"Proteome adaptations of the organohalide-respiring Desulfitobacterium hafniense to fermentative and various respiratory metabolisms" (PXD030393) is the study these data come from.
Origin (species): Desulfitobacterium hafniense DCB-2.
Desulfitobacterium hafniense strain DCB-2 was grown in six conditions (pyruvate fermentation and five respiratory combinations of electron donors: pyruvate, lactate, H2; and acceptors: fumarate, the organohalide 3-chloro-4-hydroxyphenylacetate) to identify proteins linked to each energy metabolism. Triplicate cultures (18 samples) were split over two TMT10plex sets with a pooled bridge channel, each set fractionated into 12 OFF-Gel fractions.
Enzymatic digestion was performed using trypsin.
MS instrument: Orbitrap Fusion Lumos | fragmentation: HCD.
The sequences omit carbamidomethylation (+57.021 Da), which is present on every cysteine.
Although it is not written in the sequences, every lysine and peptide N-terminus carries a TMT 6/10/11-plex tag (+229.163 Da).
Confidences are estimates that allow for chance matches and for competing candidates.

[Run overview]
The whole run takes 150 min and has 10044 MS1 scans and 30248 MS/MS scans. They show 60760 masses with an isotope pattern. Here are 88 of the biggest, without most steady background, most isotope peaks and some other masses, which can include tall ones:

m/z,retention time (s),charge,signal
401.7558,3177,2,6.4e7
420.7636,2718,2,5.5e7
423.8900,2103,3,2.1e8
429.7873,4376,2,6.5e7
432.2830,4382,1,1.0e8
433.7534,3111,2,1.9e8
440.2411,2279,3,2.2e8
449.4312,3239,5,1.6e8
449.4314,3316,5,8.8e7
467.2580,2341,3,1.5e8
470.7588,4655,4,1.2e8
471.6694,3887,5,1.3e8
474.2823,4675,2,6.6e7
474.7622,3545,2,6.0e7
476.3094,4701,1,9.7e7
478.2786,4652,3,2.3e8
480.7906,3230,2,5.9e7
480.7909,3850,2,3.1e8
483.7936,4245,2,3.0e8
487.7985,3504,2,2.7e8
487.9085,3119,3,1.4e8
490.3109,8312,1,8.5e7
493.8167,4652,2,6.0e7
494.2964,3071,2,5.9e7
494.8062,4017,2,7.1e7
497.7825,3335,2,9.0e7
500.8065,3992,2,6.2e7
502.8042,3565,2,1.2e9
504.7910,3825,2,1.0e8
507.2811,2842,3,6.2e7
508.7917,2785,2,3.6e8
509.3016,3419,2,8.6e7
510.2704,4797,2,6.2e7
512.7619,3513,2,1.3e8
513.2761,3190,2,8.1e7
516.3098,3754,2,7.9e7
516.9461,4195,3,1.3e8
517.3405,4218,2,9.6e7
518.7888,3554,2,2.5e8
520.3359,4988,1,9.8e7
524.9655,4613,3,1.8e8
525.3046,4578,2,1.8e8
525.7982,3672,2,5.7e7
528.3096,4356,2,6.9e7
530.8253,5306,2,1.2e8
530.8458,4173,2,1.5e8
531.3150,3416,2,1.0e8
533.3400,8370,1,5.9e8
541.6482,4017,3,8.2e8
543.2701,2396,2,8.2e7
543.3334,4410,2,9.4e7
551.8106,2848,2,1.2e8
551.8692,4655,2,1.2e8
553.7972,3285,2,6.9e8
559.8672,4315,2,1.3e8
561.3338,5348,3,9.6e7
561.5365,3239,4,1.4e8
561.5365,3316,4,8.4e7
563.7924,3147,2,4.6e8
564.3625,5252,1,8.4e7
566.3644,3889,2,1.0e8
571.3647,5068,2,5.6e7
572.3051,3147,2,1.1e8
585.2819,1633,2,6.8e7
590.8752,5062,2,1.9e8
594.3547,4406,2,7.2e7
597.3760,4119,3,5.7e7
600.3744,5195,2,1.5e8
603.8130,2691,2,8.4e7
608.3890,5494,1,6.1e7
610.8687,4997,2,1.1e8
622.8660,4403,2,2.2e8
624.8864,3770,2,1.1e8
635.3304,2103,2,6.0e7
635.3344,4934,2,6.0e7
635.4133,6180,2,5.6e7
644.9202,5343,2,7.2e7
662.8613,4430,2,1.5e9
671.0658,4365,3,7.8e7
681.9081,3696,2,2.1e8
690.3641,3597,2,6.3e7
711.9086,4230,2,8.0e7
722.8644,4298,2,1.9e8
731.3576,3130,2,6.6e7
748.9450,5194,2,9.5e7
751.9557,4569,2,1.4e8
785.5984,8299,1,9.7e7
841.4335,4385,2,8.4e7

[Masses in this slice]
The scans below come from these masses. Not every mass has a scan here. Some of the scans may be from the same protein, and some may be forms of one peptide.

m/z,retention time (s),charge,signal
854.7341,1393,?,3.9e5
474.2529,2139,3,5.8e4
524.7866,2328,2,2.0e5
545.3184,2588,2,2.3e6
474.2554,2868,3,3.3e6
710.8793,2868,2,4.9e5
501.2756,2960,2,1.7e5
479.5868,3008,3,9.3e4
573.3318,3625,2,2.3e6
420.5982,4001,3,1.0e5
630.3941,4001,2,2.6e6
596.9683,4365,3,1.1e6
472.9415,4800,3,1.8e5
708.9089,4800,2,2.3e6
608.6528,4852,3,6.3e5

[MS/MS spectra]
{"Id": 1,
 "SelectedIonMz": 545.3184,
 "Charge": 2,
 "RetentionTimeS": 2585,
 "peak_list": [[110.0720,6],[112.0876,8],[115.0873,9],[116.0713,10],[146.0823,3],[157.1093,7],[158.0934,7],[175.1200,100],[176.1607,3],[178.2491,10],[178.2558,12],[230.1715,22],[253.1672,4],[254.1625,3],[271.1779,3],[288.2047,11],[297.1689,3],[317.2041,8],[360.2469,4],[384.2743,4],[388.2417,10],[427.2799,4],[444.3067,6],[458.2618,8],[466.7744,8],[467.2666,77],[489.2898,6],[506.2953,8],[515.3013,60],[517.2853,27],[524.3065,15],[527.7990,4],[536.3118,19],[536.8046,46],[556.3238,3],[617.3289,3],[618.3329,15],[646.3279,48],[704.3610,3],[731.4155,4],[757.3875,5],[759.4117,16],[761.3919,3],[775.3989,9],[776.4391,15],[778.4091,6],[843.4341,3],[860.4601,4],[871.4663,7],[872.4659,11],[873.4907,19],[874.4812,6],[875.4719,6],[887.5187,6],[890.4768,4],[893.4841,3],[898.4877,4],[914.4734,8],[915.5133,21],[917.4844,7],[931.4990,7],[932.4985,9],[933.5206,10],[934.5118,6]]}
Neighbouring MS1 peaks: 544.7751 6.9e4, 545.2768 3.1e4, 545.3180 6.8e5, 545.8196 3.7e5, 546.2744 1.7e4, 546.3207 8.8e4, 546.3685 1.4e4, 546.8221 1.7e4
Explained peaks:
m/z 175.1200: y1 +R
m/z 444.3067: y3 +LR
m/z 317.2041: b1 +S
m/z 388.2417: b2 +A
m/z 517.2853: b3 +E
m/z 646.3279: b4 +E
m/z 759.4117: b5 +L
m/z 915.5133: b6 +R
m/z 458.2618: b6²⁺
m/z 157.1093: y1-H2O
m/z 158.0934: y1-NH3
m/z 427.2799: y3-NH3
m/z 556.3238: y4-NH3
m/z 898.4877: b6-NH3
m/z 360.2469: a2
m/z 489.2898: a3
m/z 618.3329: a4
m/z 731.4155: a5
m/z 887.5187: a6
m/z 536.3118: precursor-H2O²⁺
m/z 536.8046: precursor-NH3²⁺
m/z 112.0876: Imm-R-NH3
m/z 230.1715: intact tag
Proposed peptide: SAEELRR
Match probability: 95%

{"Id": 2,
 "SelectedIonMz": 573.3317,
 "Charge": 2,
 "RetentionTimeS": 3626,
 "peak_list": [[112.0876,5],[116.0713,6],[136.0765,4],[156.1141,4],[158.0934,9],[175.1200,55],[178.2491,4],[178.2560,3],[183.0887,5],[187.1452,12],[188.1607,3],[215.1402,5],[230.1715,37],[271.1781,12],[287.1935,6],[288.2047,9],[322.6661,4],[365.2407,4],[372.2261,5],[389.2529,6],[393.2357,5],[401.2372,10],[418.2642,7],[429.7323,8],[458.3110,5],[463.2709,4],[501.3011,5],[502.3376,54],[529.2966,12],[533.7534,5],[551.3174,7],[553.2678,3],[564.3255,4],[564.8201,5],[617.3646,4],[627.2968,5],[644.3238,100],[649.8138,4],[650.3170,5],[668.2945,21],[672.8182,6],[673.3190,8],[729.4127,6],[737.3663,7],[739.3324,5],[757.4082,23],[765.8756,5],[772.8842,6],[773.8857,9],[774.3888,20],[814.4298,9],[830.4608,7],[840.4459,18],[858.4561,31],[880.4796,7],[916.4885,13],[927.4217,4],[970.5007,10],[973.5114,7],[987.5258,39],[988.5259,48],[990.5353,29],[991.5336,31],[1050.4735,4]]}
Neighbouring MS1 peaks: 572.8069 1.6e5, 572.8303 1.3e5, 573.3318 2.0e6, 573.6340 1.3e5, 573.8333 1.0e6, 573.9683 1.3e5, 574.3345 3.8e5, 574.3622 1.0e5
Explained peaks:
m/z 175.1200: y1 +R
m/z 288.2047: y2 +I
m/z 389.2529: y3 +T
m/z 502.3376: y4 +L
m/z 617.3646: y5 +D
m/z 287.1935: b1 +G
m/z 401.2372: b2 +N
m/z 529.2966: b3 +Q
m/z 644.3238: b4 +D
m/z 757.4082: b5 +L
m/z 858.4561: b6 +T
m/z 158.0934: y1-NH3
m/z 271.1781: y2-NH3
m/z 372.2261: y3-NH3
m/z 627.2968: b4-NH3
m/z 840.4459: b6-H2O
m/z 501.3011: a3
m/z 729.4127: a5
m/z 830.4608: a6
m/z 564.3255: precursor-H2O²⁺
m/z 564.8201: precursor-NH3²⁺
m/z 187.1452: internal-LT-CO
m/z 215.1402: internal-LT
m/z 112.0876: Imm-R-NH3
m/z 230.1715: intact tag
Proposed peptide: GNQDLTIR
Match probability: 99%

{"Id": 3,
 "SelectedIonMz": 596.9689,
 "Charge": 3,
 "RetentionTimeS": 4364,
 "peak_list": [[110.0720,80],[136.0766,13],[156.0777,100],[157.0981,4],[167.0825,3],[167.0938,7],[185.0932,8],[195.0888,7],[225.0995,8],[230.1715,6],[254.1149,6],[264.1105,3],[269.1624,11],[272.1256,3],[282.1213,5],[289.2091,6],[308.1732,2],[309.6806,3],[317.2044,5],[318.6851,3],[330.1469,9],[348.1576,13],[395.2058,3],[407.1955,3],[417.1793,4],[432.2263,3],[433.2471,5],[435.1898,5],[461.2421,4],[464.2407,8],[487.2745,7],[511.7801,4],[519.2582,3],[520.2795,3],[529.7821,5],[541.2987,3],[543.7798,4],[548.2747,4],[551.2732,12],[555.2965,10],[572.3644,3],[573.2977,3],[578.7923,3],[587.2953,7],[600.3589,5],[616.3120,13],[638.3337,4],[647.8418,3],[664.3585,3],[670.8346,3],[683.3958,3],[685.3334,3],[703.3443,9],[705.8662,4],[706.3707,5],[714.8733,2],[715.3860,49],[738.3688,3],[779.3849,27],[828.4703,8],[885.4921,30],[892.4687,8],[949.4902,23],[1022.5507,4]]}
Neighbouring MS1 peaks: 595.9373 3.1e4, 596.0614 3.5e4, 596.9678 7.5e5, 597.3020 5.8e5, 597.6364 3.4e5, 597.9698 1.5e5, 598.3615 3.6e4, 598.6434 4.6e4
Explained peaks:
m/z 156.0777: y1 +H
m/z 269.1624: y2 +I
m/z 432.2263: y3 +Y
m/z 519.2582: y4 +S
m/z 616.3120: y5 +P
m/z 703.3443: y6 +S
m/z 317.2044: b1 +S
m/z 464.2407: b2 +M(ox)
m/z 551.2732: b3 +S
m/z 664.3585: b4 +I
m/z 779.3849: b5 +D
m/z 892.4687: b6 +L
m/z 949.4902: b7 +G
m/z 543.7798: b8²⁺ +H
m/z 587.2953: b9²⁺ +S
m/z 685.3334: y6-H2O
m/z 487.2745: b3-CH4SO
m/z 600.3589: b4-CH4SO
m/z 715.3860: b5-CH4SO
m/z 828.4703: b6-CH4SO
m/z 885.4921: b7-CH4SO
m/z 1022.5507: b8-CH4SO
m/z 289.2091: a1
m/z 157.0981: internal-SP-CO
m/z 167.0825: internal-SP-H2O
m/z 167.0938: internal-GH-CO
m/z 185.0932: internal-SP
m/z 195.0888: internal-GH
m/z 225.0995: internal-HS
m/z 254.1149: internal-SPS-H2O
m/z 264.1105: internal-GHS-H2O
m/z 272.1256: internal-SPS
m/z 282.1213: internal-GHS
m/z 308.1732: internal-LGH
m/z 330.1469: internal-PSY-H2O
m/z 348.1576: internal-PSY
m/z 395.2058: internal-LGHS
m/z 435.1898: internal-SPSY
m/z 461.2421: internal-PSYI
m/z 110.0720: Imm-H
m/z 136.0766: Imm-Y
m/z 230.1715: intact tag
Proposed peptide: SM(ox)SIDLGHSPSYIH
Match probability: 99%

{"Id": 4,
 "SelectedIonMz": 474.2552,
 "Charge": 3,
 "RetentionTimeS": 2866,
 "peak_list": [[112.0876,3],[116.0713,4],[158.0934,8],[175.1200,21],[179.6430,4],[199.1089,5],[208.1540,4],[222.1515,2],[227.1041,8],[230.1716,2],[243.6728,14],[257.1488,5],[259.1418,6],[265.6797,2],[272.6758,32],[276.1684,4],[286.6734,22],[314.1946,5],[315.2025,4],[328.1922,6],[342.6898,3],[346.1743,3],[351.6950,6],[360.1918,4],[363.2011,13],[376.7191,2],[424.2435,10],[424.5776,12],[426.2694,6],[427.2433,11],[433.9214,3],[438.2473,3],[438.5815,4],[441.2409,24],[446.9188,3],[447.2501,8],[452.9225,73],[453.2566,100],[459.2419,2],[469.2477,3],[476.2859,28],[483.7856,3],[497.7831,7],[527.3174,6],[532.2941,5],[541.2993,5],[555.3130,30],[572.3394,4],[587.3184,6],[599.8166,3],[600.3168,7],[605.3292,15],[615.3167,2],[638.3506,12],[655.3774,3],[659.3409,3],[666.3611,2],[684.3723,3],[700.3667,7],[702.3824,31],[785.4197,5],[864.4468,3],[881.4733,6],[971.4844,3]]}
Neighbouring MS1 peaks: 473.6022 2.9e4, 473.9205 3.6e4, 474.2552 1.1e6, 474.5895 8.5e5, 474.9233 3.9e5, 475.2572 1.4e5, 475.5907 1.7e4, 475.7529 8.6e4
Explained peaks:
m/z 175.1200: y1 +R
m/z 276.1684: y2 +T
m/z 363.2011: y3 +S
m/z 476.2859: y4 +L
m/z 605.3292: y5 +E
m/z 702.3824: y6 +P
m/z 351.6950: y6²⁺
m/z 222.1515: b2²⁺ +RG
m/z 572.3394: b3 +E
m/z 286.6734: b3²⁺
m/z 360.1918: b4²⁺ +M(ox)
m/z 158.0934: y1-NH3
m/z 259.1418: y2-NH3
m/z 346.1743: y3-NH3
m/z 587.3184: y5-H2O
m/z 684.3723: y6-H2O
m/z 342.6898: y6-H2O²⁺
m/z 785.4197: y7-CH4SO
m/z 971.4844: y9-CH4SO
m/z 426.2694: b2-NH3
m/z 555.3130: b3-NH3
m/z 655.3774: b4-CH4SO
m/z 881.4733: b6-CH4SO
m/z 452.9225: precursor-CH4SO³⁺
m/z 112.0876: Imm-R-NH3
m/z 230.1716: intact tag
m/z 453.2566: precursor-CH4SO³⁺ isotope
Proposed peptide: RGEM(ox)PELSTR
Match probability: 99%

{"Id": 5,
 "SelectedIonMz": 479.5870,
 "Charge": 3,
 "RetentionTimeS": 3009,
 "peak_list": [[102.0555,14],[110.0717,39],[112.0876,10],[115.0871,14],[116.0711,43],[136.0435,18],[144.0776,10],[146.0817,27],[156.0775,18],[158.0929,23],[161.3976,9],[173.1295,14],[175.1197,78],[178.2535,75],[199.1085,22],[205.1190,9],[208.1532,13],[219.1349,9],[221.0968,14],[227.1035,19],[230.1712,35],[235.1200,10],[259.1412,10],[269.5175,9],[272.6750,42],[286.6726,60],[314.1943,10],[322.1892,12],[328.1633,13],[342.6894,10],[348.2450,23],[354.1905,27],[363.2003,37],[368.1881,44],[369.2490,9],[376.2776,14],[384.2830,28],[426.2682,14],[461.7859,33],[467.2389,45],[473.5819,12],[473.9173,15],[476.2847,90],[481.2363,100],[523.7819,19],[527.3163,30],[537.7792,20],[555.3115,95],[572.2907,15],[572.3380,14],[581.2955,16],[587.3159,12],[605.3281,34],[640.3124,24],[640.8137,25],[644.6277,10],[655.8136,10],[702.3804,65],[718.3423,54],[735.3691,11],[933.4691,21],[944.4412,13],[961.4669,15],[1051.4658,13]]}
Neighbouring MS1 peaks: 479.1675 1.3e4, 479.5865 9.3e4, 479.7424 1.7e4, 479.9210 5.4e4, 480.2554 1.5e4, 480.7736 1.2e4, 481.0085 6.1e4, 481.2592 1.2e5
Against scan 4, this peptide measures about 16.00 Da heavier. The peaks in common include that scan's b3, b3²⁺, y1, y3, y4, y5 and y6. Shifted by that mass, divided by the ion's charge: scan 4's b4²⁺ to 368.1881.
Explained peaks:
m/z 175.1197: y1 +R
m/z 363.2003: y3 +ST
m/z 476.2847: y4 +L
m/z 605.3281: y5 +E
m/z 702.3804: y6 +P
m/z 572.3380: b3 +RGE
m/z 286.6726: b3²⁺
m/z 735.3691: b4 +M(diox)
m/z 368.1881: b4²⁺
m/z 961.4669: b6 +PE
m/z 481.2363: b6²⁺
m/z 537.7792: b7²⁺ +L
m/z 581.2955: b8²⁺ +S
m/z 158.0929: y1-NH3
m/z 259.1412: y2-NH3
m/z 587.3159: y5-H2O
m/z 342.6894: y6-H2O²⁺
m/z 426.2682: b2-NH3
m/z 555.3115: b3-NH3
m/z 718.3423: b4-NH3
m/z 944.4412: b6-NH3
m/z 572.2907: b8-H2O²⁺
m/z 933.4691: a6
m/z 473.5819: precursor-H2O³⁺
m/z 199.1085: internal-PE-CO
m/z 227.1035: internal-PE
m/z 102.0555: Imm-E
m/z 112.0876: Imm-R-NH3
m/z 230.1712: intact tag
m/z 473.9173: precursor-H2O³⁺ isotope
Proposed peptide: RGEM(diox)PELSTR
Match probability: 90%

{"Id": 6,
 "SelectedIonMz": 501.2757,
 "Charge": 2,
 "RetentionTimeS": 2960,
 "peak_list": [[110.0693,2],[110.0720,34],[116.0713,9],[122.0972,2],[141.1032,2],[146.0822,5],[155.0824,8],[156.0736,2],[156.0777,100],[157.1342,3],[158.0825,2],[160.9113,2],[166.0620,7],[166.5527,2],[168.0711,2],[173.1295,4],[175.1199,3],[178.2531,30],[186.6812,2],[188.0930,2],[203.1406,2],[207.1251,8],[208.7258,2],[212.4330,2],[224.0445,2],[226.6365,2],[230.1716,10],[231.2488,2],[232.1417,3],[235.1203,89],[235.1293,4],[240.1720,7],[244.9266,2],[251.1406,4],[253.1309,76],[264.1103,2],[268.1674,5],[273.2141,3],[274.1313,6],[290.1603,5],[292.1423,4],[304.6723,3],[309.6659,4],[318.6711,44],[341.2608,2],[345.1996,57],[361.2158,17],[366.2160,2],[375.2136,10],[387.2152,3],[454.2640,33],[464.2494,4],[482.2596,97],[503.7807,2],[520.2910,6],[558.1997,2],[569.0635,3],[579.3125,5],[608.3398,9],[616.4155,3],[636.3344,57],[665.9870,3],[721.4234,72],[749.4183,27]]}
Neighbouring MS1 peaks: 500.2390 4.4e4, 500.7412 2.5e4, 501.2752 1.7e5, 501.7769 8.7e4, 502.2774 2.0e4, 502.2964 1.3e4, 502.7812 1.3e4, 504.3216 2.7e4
Explained peaks:
m/z 156.0777: y1 +H
m/z 253.1309: y2 +P
m/z 366.2160: y3 +L
m/z 520.2910: y5 +PG
m/z 345.1996: b1 +D
m/z 482.2596: b2 +H
m/z 579.3125: b3 +P
m/z 636.3344: b4 +G
m/z 318.6711: b4²⁺
m/z 749.4183: b5 +L
m/z 375.2136: b5²⁺
m/z 235.1203: y2-H2O
m/z 464.2494: b2-H2O
m/z 309.6659: b4-H2O²⁺
m/z 454.2640: a2
m/z 608.3398: a4
m/z 721.4234: a5
m/z 155.0824: internal-PG
m/z 268.1674: internal-PGL
m/z 292.1423: internal-HPG
m/z 110.0720: Imm-H
m/z 230.1716: intact tag
Proposed peptide: DHPGLPH
Match probability: 95%

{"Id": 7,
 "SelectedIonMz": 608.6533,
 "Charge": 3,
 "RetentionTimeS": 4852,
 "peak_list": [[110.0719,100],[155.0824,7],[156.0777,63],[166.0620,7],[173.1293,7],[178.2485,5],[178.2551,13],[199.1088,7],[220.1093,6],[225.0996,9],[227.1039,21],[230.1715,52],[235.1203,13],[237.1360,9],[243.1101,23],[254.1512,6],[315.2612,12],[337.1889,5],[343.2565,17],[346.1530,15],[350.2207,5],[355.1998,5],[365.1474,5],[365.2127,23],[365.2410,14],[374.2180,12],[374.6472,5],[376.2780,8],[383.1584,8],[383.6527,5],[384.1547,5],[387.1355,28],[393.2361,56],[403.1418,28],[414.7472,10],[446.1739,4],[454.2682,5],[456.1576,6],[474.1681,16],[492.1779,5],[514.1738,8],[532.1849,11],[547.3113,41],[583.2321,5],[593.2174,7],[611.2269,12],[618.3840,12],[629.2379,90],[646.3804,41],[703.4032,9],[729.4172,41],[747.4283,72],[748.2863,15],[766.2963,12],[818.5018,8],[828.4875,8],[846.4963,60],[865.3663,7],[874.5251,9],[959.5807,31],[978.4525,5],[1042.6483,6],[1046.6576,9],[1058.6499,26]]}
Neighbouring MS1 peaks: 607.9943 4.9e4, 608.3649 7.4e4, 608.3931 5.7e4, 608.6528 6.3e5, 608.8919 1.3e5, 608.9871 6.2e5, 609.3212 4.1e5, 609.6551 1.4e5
Explained peaks:
m/z 156.0777: y1 +H
m/z 243.1101: y2 +S
m/z 403.1418: y3 +C
m/z 532.1849: y4 +E
m/z 629.2379: y5 +P
m/z 766.2963: y6 +H
m/z 383.6527: y6²⁺
m/z 865.3663: y7 +V
m/z 978.4525: y8 +I
m/z 393.2361: b1 +Y
m/z 547.3113: b3 +PG
m/z 646.3804: b4 +V
m/z 747.4283: b5 +T
m/z 846.4963: b6 +V
m/z 959.5807: b7 +I
m/z 1058.6499: b8 +V
m/z 225.0996: y2-H2O
m/z 514.1738: y4-H2O
m/z 611.2269: y5-H2O
m/z 748.2863: y6-H2O
m/z 374.6472: y6-H2O²⁺
m/z 729.4172: b5-H2O
m/z 828.4875: b6-H2O
m/z 365.2410: a1
m/z 618.3840: a4
m/z 818.5018: a6
m/z 155.0824: internal-PG
m/z 199.1088: internal-PE-CO
m/z 227.1039: internal-PE
m/z 235.1203: internal-HP
m/z 237.1360: internal-VH
m/z 254.1512: internal-PGV
m/z 350.2207: internal-IVH
m/z 355.1998: internal-PGVT
m/z 387.1355: internal-PEC
m/z 454.2682: internal-PGVTV
m/z 474.1681: internal-PECS
m/z 110.0719: Imm-H
m/z 230.1715: intact tag
Proposed peptide: YPGVTVIVHPECSH
Match probability: 99%

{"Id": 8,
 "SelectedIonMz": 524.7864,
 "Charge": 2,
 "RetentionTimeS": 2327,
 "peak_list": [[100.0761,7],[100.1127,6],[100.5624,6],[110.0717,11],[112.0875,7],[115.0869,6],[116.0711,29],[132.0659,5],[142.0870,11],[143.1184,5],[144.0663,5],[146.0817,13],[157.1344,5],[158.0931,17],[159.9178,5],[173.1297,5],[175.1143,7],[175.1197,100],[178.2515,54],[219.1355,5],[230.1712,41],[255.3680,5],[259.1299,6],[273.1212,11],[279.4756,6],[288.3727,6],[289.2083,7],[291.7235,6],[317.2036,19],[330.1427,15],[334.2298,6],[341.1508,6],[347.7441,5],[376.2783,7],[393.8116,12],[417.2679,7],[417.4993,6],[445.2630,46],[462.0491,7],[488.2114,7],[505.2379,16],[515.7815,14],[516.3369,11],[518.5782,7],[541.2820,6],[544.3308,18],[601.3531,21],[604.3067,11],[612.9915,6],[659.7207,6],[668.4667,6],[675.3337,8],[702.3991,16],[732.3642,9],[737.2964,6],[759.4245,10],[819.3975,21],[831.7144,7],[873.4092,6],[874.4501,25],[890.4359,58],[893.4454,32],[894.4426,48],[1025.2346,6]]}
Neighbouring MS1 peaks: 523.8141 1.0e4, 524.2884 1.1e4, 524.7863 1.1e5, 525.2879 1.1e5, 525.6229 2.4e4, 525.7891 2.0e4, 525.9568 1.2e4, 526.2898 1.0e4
Explained peaks:
m/z 175.1197: y1 +R
m/z 505.2379: y5
m/z 604.3067: y6 +V
m/z 732.3642: y7 +Q
m/z 317.2036: b1 +S
m/z 445.2630: b2 +Q
m/z 544.3308: b3 +V
m/z 601.3531: b4 +G
m/z 702.3991: b5 +T
m/z 759.4245: b6 +G
m/z 874.4501: b7 +D
m/z 158.0931: y1-NH3
m/z 273.1212: y2-NH3
m/z 330.1427: y3-NH3
m/z 488.2114: y5-NH3
m/z 289.2083: a1
m/z 417.2679: a2
m/z 516.3369: a3
m/z 515.7815: precursor-H2O²⁺
m/z 112.0875: Imm-R-NH3
m/z 230.1712: intact tag
Proposed peptide: SQVGTGDR
Match probability: 99%

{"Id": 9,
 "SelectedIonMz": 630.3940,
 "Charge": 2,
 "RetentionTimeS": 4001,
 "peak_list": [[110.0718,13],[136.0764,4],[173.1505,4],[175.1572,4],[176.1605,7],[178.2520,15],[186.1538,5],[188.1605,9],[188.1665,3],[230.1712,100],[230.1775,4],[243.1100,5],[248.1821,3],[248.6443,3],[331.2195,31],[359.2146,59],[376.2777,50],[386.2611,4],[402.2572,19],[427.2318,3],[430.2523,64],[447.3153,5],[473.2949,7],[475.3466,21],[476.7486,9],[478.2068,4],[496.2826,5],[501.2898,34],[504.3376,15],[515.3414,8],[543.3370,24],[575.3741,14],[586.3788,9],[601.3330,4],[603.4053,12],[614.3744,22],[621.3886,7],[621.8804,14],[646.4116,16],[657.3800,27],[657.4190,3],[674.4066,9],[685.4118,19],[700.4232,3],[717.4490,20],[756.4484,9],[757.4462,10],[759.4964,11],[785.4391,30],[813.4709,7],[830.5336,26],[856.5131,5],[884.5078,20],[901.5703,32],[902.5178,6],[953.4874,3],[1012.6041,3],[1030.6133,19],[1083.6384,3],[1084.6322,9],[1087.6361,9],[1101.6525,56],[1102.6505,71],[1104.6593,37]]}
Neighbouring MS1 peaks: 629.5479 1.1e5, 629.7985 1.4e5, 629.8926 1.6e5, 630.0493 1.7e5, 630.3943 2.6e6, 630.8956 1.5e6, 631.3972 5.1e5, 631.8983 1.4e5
Explained peaks:
m/z 376.2777: y1 +K
m/z 447.3153: y2 +A
m/z 504.3376: y3 +G
m/z 575.3741: y4 +A
m/z 646.4116: y5 +A
m/z 759.4964: y6 +L
m/z 830.5336: y7 +A
m/z 901.5703: y8 +A
m/z 359.2146: b1 +E
m/z 430.2523: b2 +A
m/z 501.2898: b3 +A
m/z 614.3744: b4 +L
m/z 685.4118: b5 +A
m/z 756.4484: b6 +A
m/z 813.4709: b7 +G
m/z 884.5078: b8 +A
m/z 331.2195: a1
m/z 402.2572: a2
m/z 473.2949: a3
m/z 586.3788: a4
m/z 657.4190: a5
m/z 856.5131: a8
m/z 621.3886: precursor-H2O²⁺
m/z 621.8804: precursor-NH3²⁺
m/z 230.1712: intact tag
Proposed peptide: EAALAAGAK
Match probability: 95%

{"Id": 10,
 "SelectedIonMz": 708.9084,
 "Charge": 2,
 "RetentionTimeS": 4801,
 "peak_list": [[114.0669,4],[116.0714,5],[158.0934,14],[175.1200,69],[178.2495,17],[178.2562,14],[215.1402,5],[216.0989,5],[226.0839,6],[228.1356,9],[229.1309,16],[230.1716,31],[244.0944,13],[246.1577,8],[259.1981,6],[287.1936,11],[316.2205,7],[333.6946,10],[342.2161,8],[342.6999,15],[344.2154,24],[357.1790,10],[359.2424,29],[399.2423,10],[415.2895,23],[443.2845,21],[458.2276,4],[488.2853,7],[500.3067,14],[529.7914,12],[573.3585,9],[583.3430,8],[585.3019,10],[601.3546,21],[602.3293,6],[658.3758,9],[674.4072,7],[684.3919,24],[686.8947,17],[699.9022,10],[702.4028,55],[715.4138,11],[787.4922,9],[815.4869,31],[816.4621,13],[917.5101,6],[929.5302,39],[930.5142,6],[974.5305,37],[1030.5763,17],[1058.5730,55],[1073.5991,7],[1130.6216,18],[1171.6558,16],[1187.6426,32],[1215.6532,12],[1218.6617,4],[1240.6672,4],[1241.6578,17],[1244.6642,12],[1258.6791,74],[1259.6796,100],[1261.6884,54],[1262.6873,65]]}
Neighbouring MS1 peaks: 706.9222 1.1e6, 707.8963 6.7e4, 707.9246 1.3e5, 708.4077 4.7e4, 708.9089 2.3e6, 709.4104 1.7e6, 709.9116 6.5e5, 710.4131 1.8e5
Explained peaks:
m/z 175.1200: y1 +R
m/z 246.1577: y2 +A
m/z 359.2424: y3 +L
m/z 488.2853: y4 +E
m/z 602.3293: y5 +N
m/z 715.4138: y6 +L
m/z 816.4621: y7 +T
m/z 917.5101: y8 +T
m/z 974.5305: y9 +G
m/z 1073.5991: y10 +V
m/z 1130.6216: y11 +G
m/z 287.1936: b1 +G
m/z 344.2154: b2 +G
m/z 443.2845: b3 +V
m/z 500.3067: b4 +G
m/z 601.3546: b5 +T
m/z 702.4028: b6 +T
m/z 815.4869: b7 +L
m/z 929.5302: b8 +N
m/z 1058.5730: b9 +E
m/z 1171.6558: b10 +L
m/z 158.0934: y1-NH3
m/z 229.1309: y2-NH3
m/z 342.2161: y3-NH3
m/z 585.3019: y5-NH3
m/z 583.3430: b5-H2O
m/z 684.3919: b6-H2O
m/z 259.1981: a1
m/z 316.2205: a2
m/z 415.2895: a3
m/z 573.3585: a5
m/z 674.4072: a6
m/z 787.4922: a7
m/z 1030.5763: a9
m/z 699.9022: precursor-H2O²⁺
m/z 215.1402: internal-TL
m/z 216.0989: internal-NE-CO
m/z 226.0839: internal-NE-H2O
m/z 228.1356: internal-LN
m/z 244.0944: internal-NE
m/z 357.1790: internal-LNE
m/z 458.2276: internal-TLNE
m/z 230.1716: intact tag
Proposed peptide: GGVGTTLNELAR
Match probability: 99%

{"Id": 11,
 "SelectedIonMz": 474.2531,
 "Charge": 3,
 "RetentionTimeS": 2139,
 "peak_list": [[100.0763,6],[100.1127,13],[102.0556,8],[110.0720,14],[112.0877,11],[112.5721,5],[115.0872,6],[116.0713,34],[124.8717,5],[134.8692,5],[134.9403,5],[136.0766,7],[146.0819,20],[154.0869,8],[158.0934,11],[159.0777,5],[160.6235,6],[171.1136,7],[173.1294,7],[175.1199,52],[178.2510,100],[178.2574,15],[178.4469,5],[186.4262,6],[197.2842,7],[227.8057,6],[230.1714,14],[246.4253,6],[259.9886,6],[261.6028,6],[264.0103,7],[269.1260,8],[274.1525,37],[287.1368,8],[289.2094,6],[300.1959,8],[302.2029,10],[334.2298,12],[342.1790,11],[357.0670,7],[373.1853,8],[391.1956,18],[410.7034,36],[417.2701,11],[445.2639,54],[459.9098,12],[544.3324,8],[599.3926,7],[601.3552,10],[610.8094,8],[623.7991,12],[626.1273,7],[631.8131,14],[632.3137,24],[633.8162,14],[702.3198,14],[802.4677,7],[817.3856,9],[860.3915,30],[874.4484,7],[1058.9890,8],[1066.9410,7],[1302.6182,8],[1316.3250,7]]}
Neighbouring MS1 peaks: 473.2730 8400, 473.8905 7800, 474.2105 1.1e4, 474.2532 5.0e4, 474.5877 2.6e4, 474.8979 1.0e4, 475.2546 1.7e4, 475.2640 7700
Compared with scan 8, this peptide measures about 372.18 Da heavier. Recurring here: that scan's b2, b3, b4, b7 and y1.
Explained peaks:
m/z 175.1199: y1 +R
m/z 391.1956: y3 +SE
m/z 274.1525: y4²⁺ +R
m/z 410.7034: y7²⁺ +TGD
m/z 445.2639: b2 +SQ
m/z 544.3324: b3 +V
m/z 601.3552: b4 +G
m/z 874.4484: b7 +TGD
m/z 158.0934: y1-NH3
m/z 287.1368: y2-NH3
m/z 373.1853: y3-H2O
m/z 702.3198: y6-NH3
m/z 860.3915: y8-NH3
m/z 289.2094: a1
m/z 417.2701: a2
m/z 102.0556: Imm-E
m/z 112.0877: Imm-R-NH3
m/z 230.1714: intact tag
Proposed peptide: SQVGTGDRSER
Match probability: 99%

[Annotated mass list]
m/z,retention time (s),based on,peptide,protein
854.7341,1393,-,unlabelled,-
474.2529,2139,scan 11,SQVGTGDRSER,prfA
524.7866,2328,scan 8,SQVGTGDR,prfA
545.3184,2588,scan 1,SAEELRR,Meso-diaminopimelate D-dehydrogenase (B8FZH2)
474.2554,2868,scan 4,RGEM(ox)PELSTR,Meso-diaminopimelate D-dehydrogenase (B8FZH2)
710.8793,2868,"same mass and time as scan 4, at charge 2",RGEM(ox)PELSTR,Meso-diaminopimelate D-dehydrogenase (B8FZH2)
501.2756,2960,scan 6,DHPGLPH,Meso-diaminopimelate D-dehydrogenase (B8FZH2)
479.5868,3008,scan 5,RGEM(diox)PELSTR,Meso-diaminopimelate D-dehydrogenase (B8FZH2)
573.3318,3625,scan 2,GNQDLTIR,Acriflavin resistance protein (B8FWM3)
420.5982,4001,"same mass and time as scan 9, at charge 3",EAALAAGAK,mreB
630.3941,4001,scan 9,EAALAAGAK,mreB
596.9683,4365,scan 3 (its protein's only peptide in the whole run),SM(ox)SIDLGHSPSYIH,"Transcriptional regulator, XRE family (B8FRE4) (rests on one peptide)"
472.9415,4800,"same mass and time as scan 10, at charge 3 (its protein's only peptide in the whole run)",GGVGTTLNELAR,Hydrogenase expression/formation protein HypE (B8FQW3) (rests on one peptide)
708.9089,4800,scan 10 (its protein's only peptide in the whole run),GGVGTTLNELAR,Hydrogenase expression/formation protein HypE (B8FQW3) (rests on one peptide)
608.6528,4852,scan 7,YPGVTVIVHPECSH,nadA

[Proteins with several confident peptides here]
- Scans 1, 4, 5 and 6: 3 peptides of Meso-diaminopimelate D-dehydrogenase (Dhaf_0187, B8FZH2). These scans cover residues 186-195, 244-250 and 320-326 of its 329 residues.
- Scans 8 and 11: 2 peptides of Peptide chain release factor 1 (prfA, B8FZ76). These scans cover residues 294-304 of its 355 residues.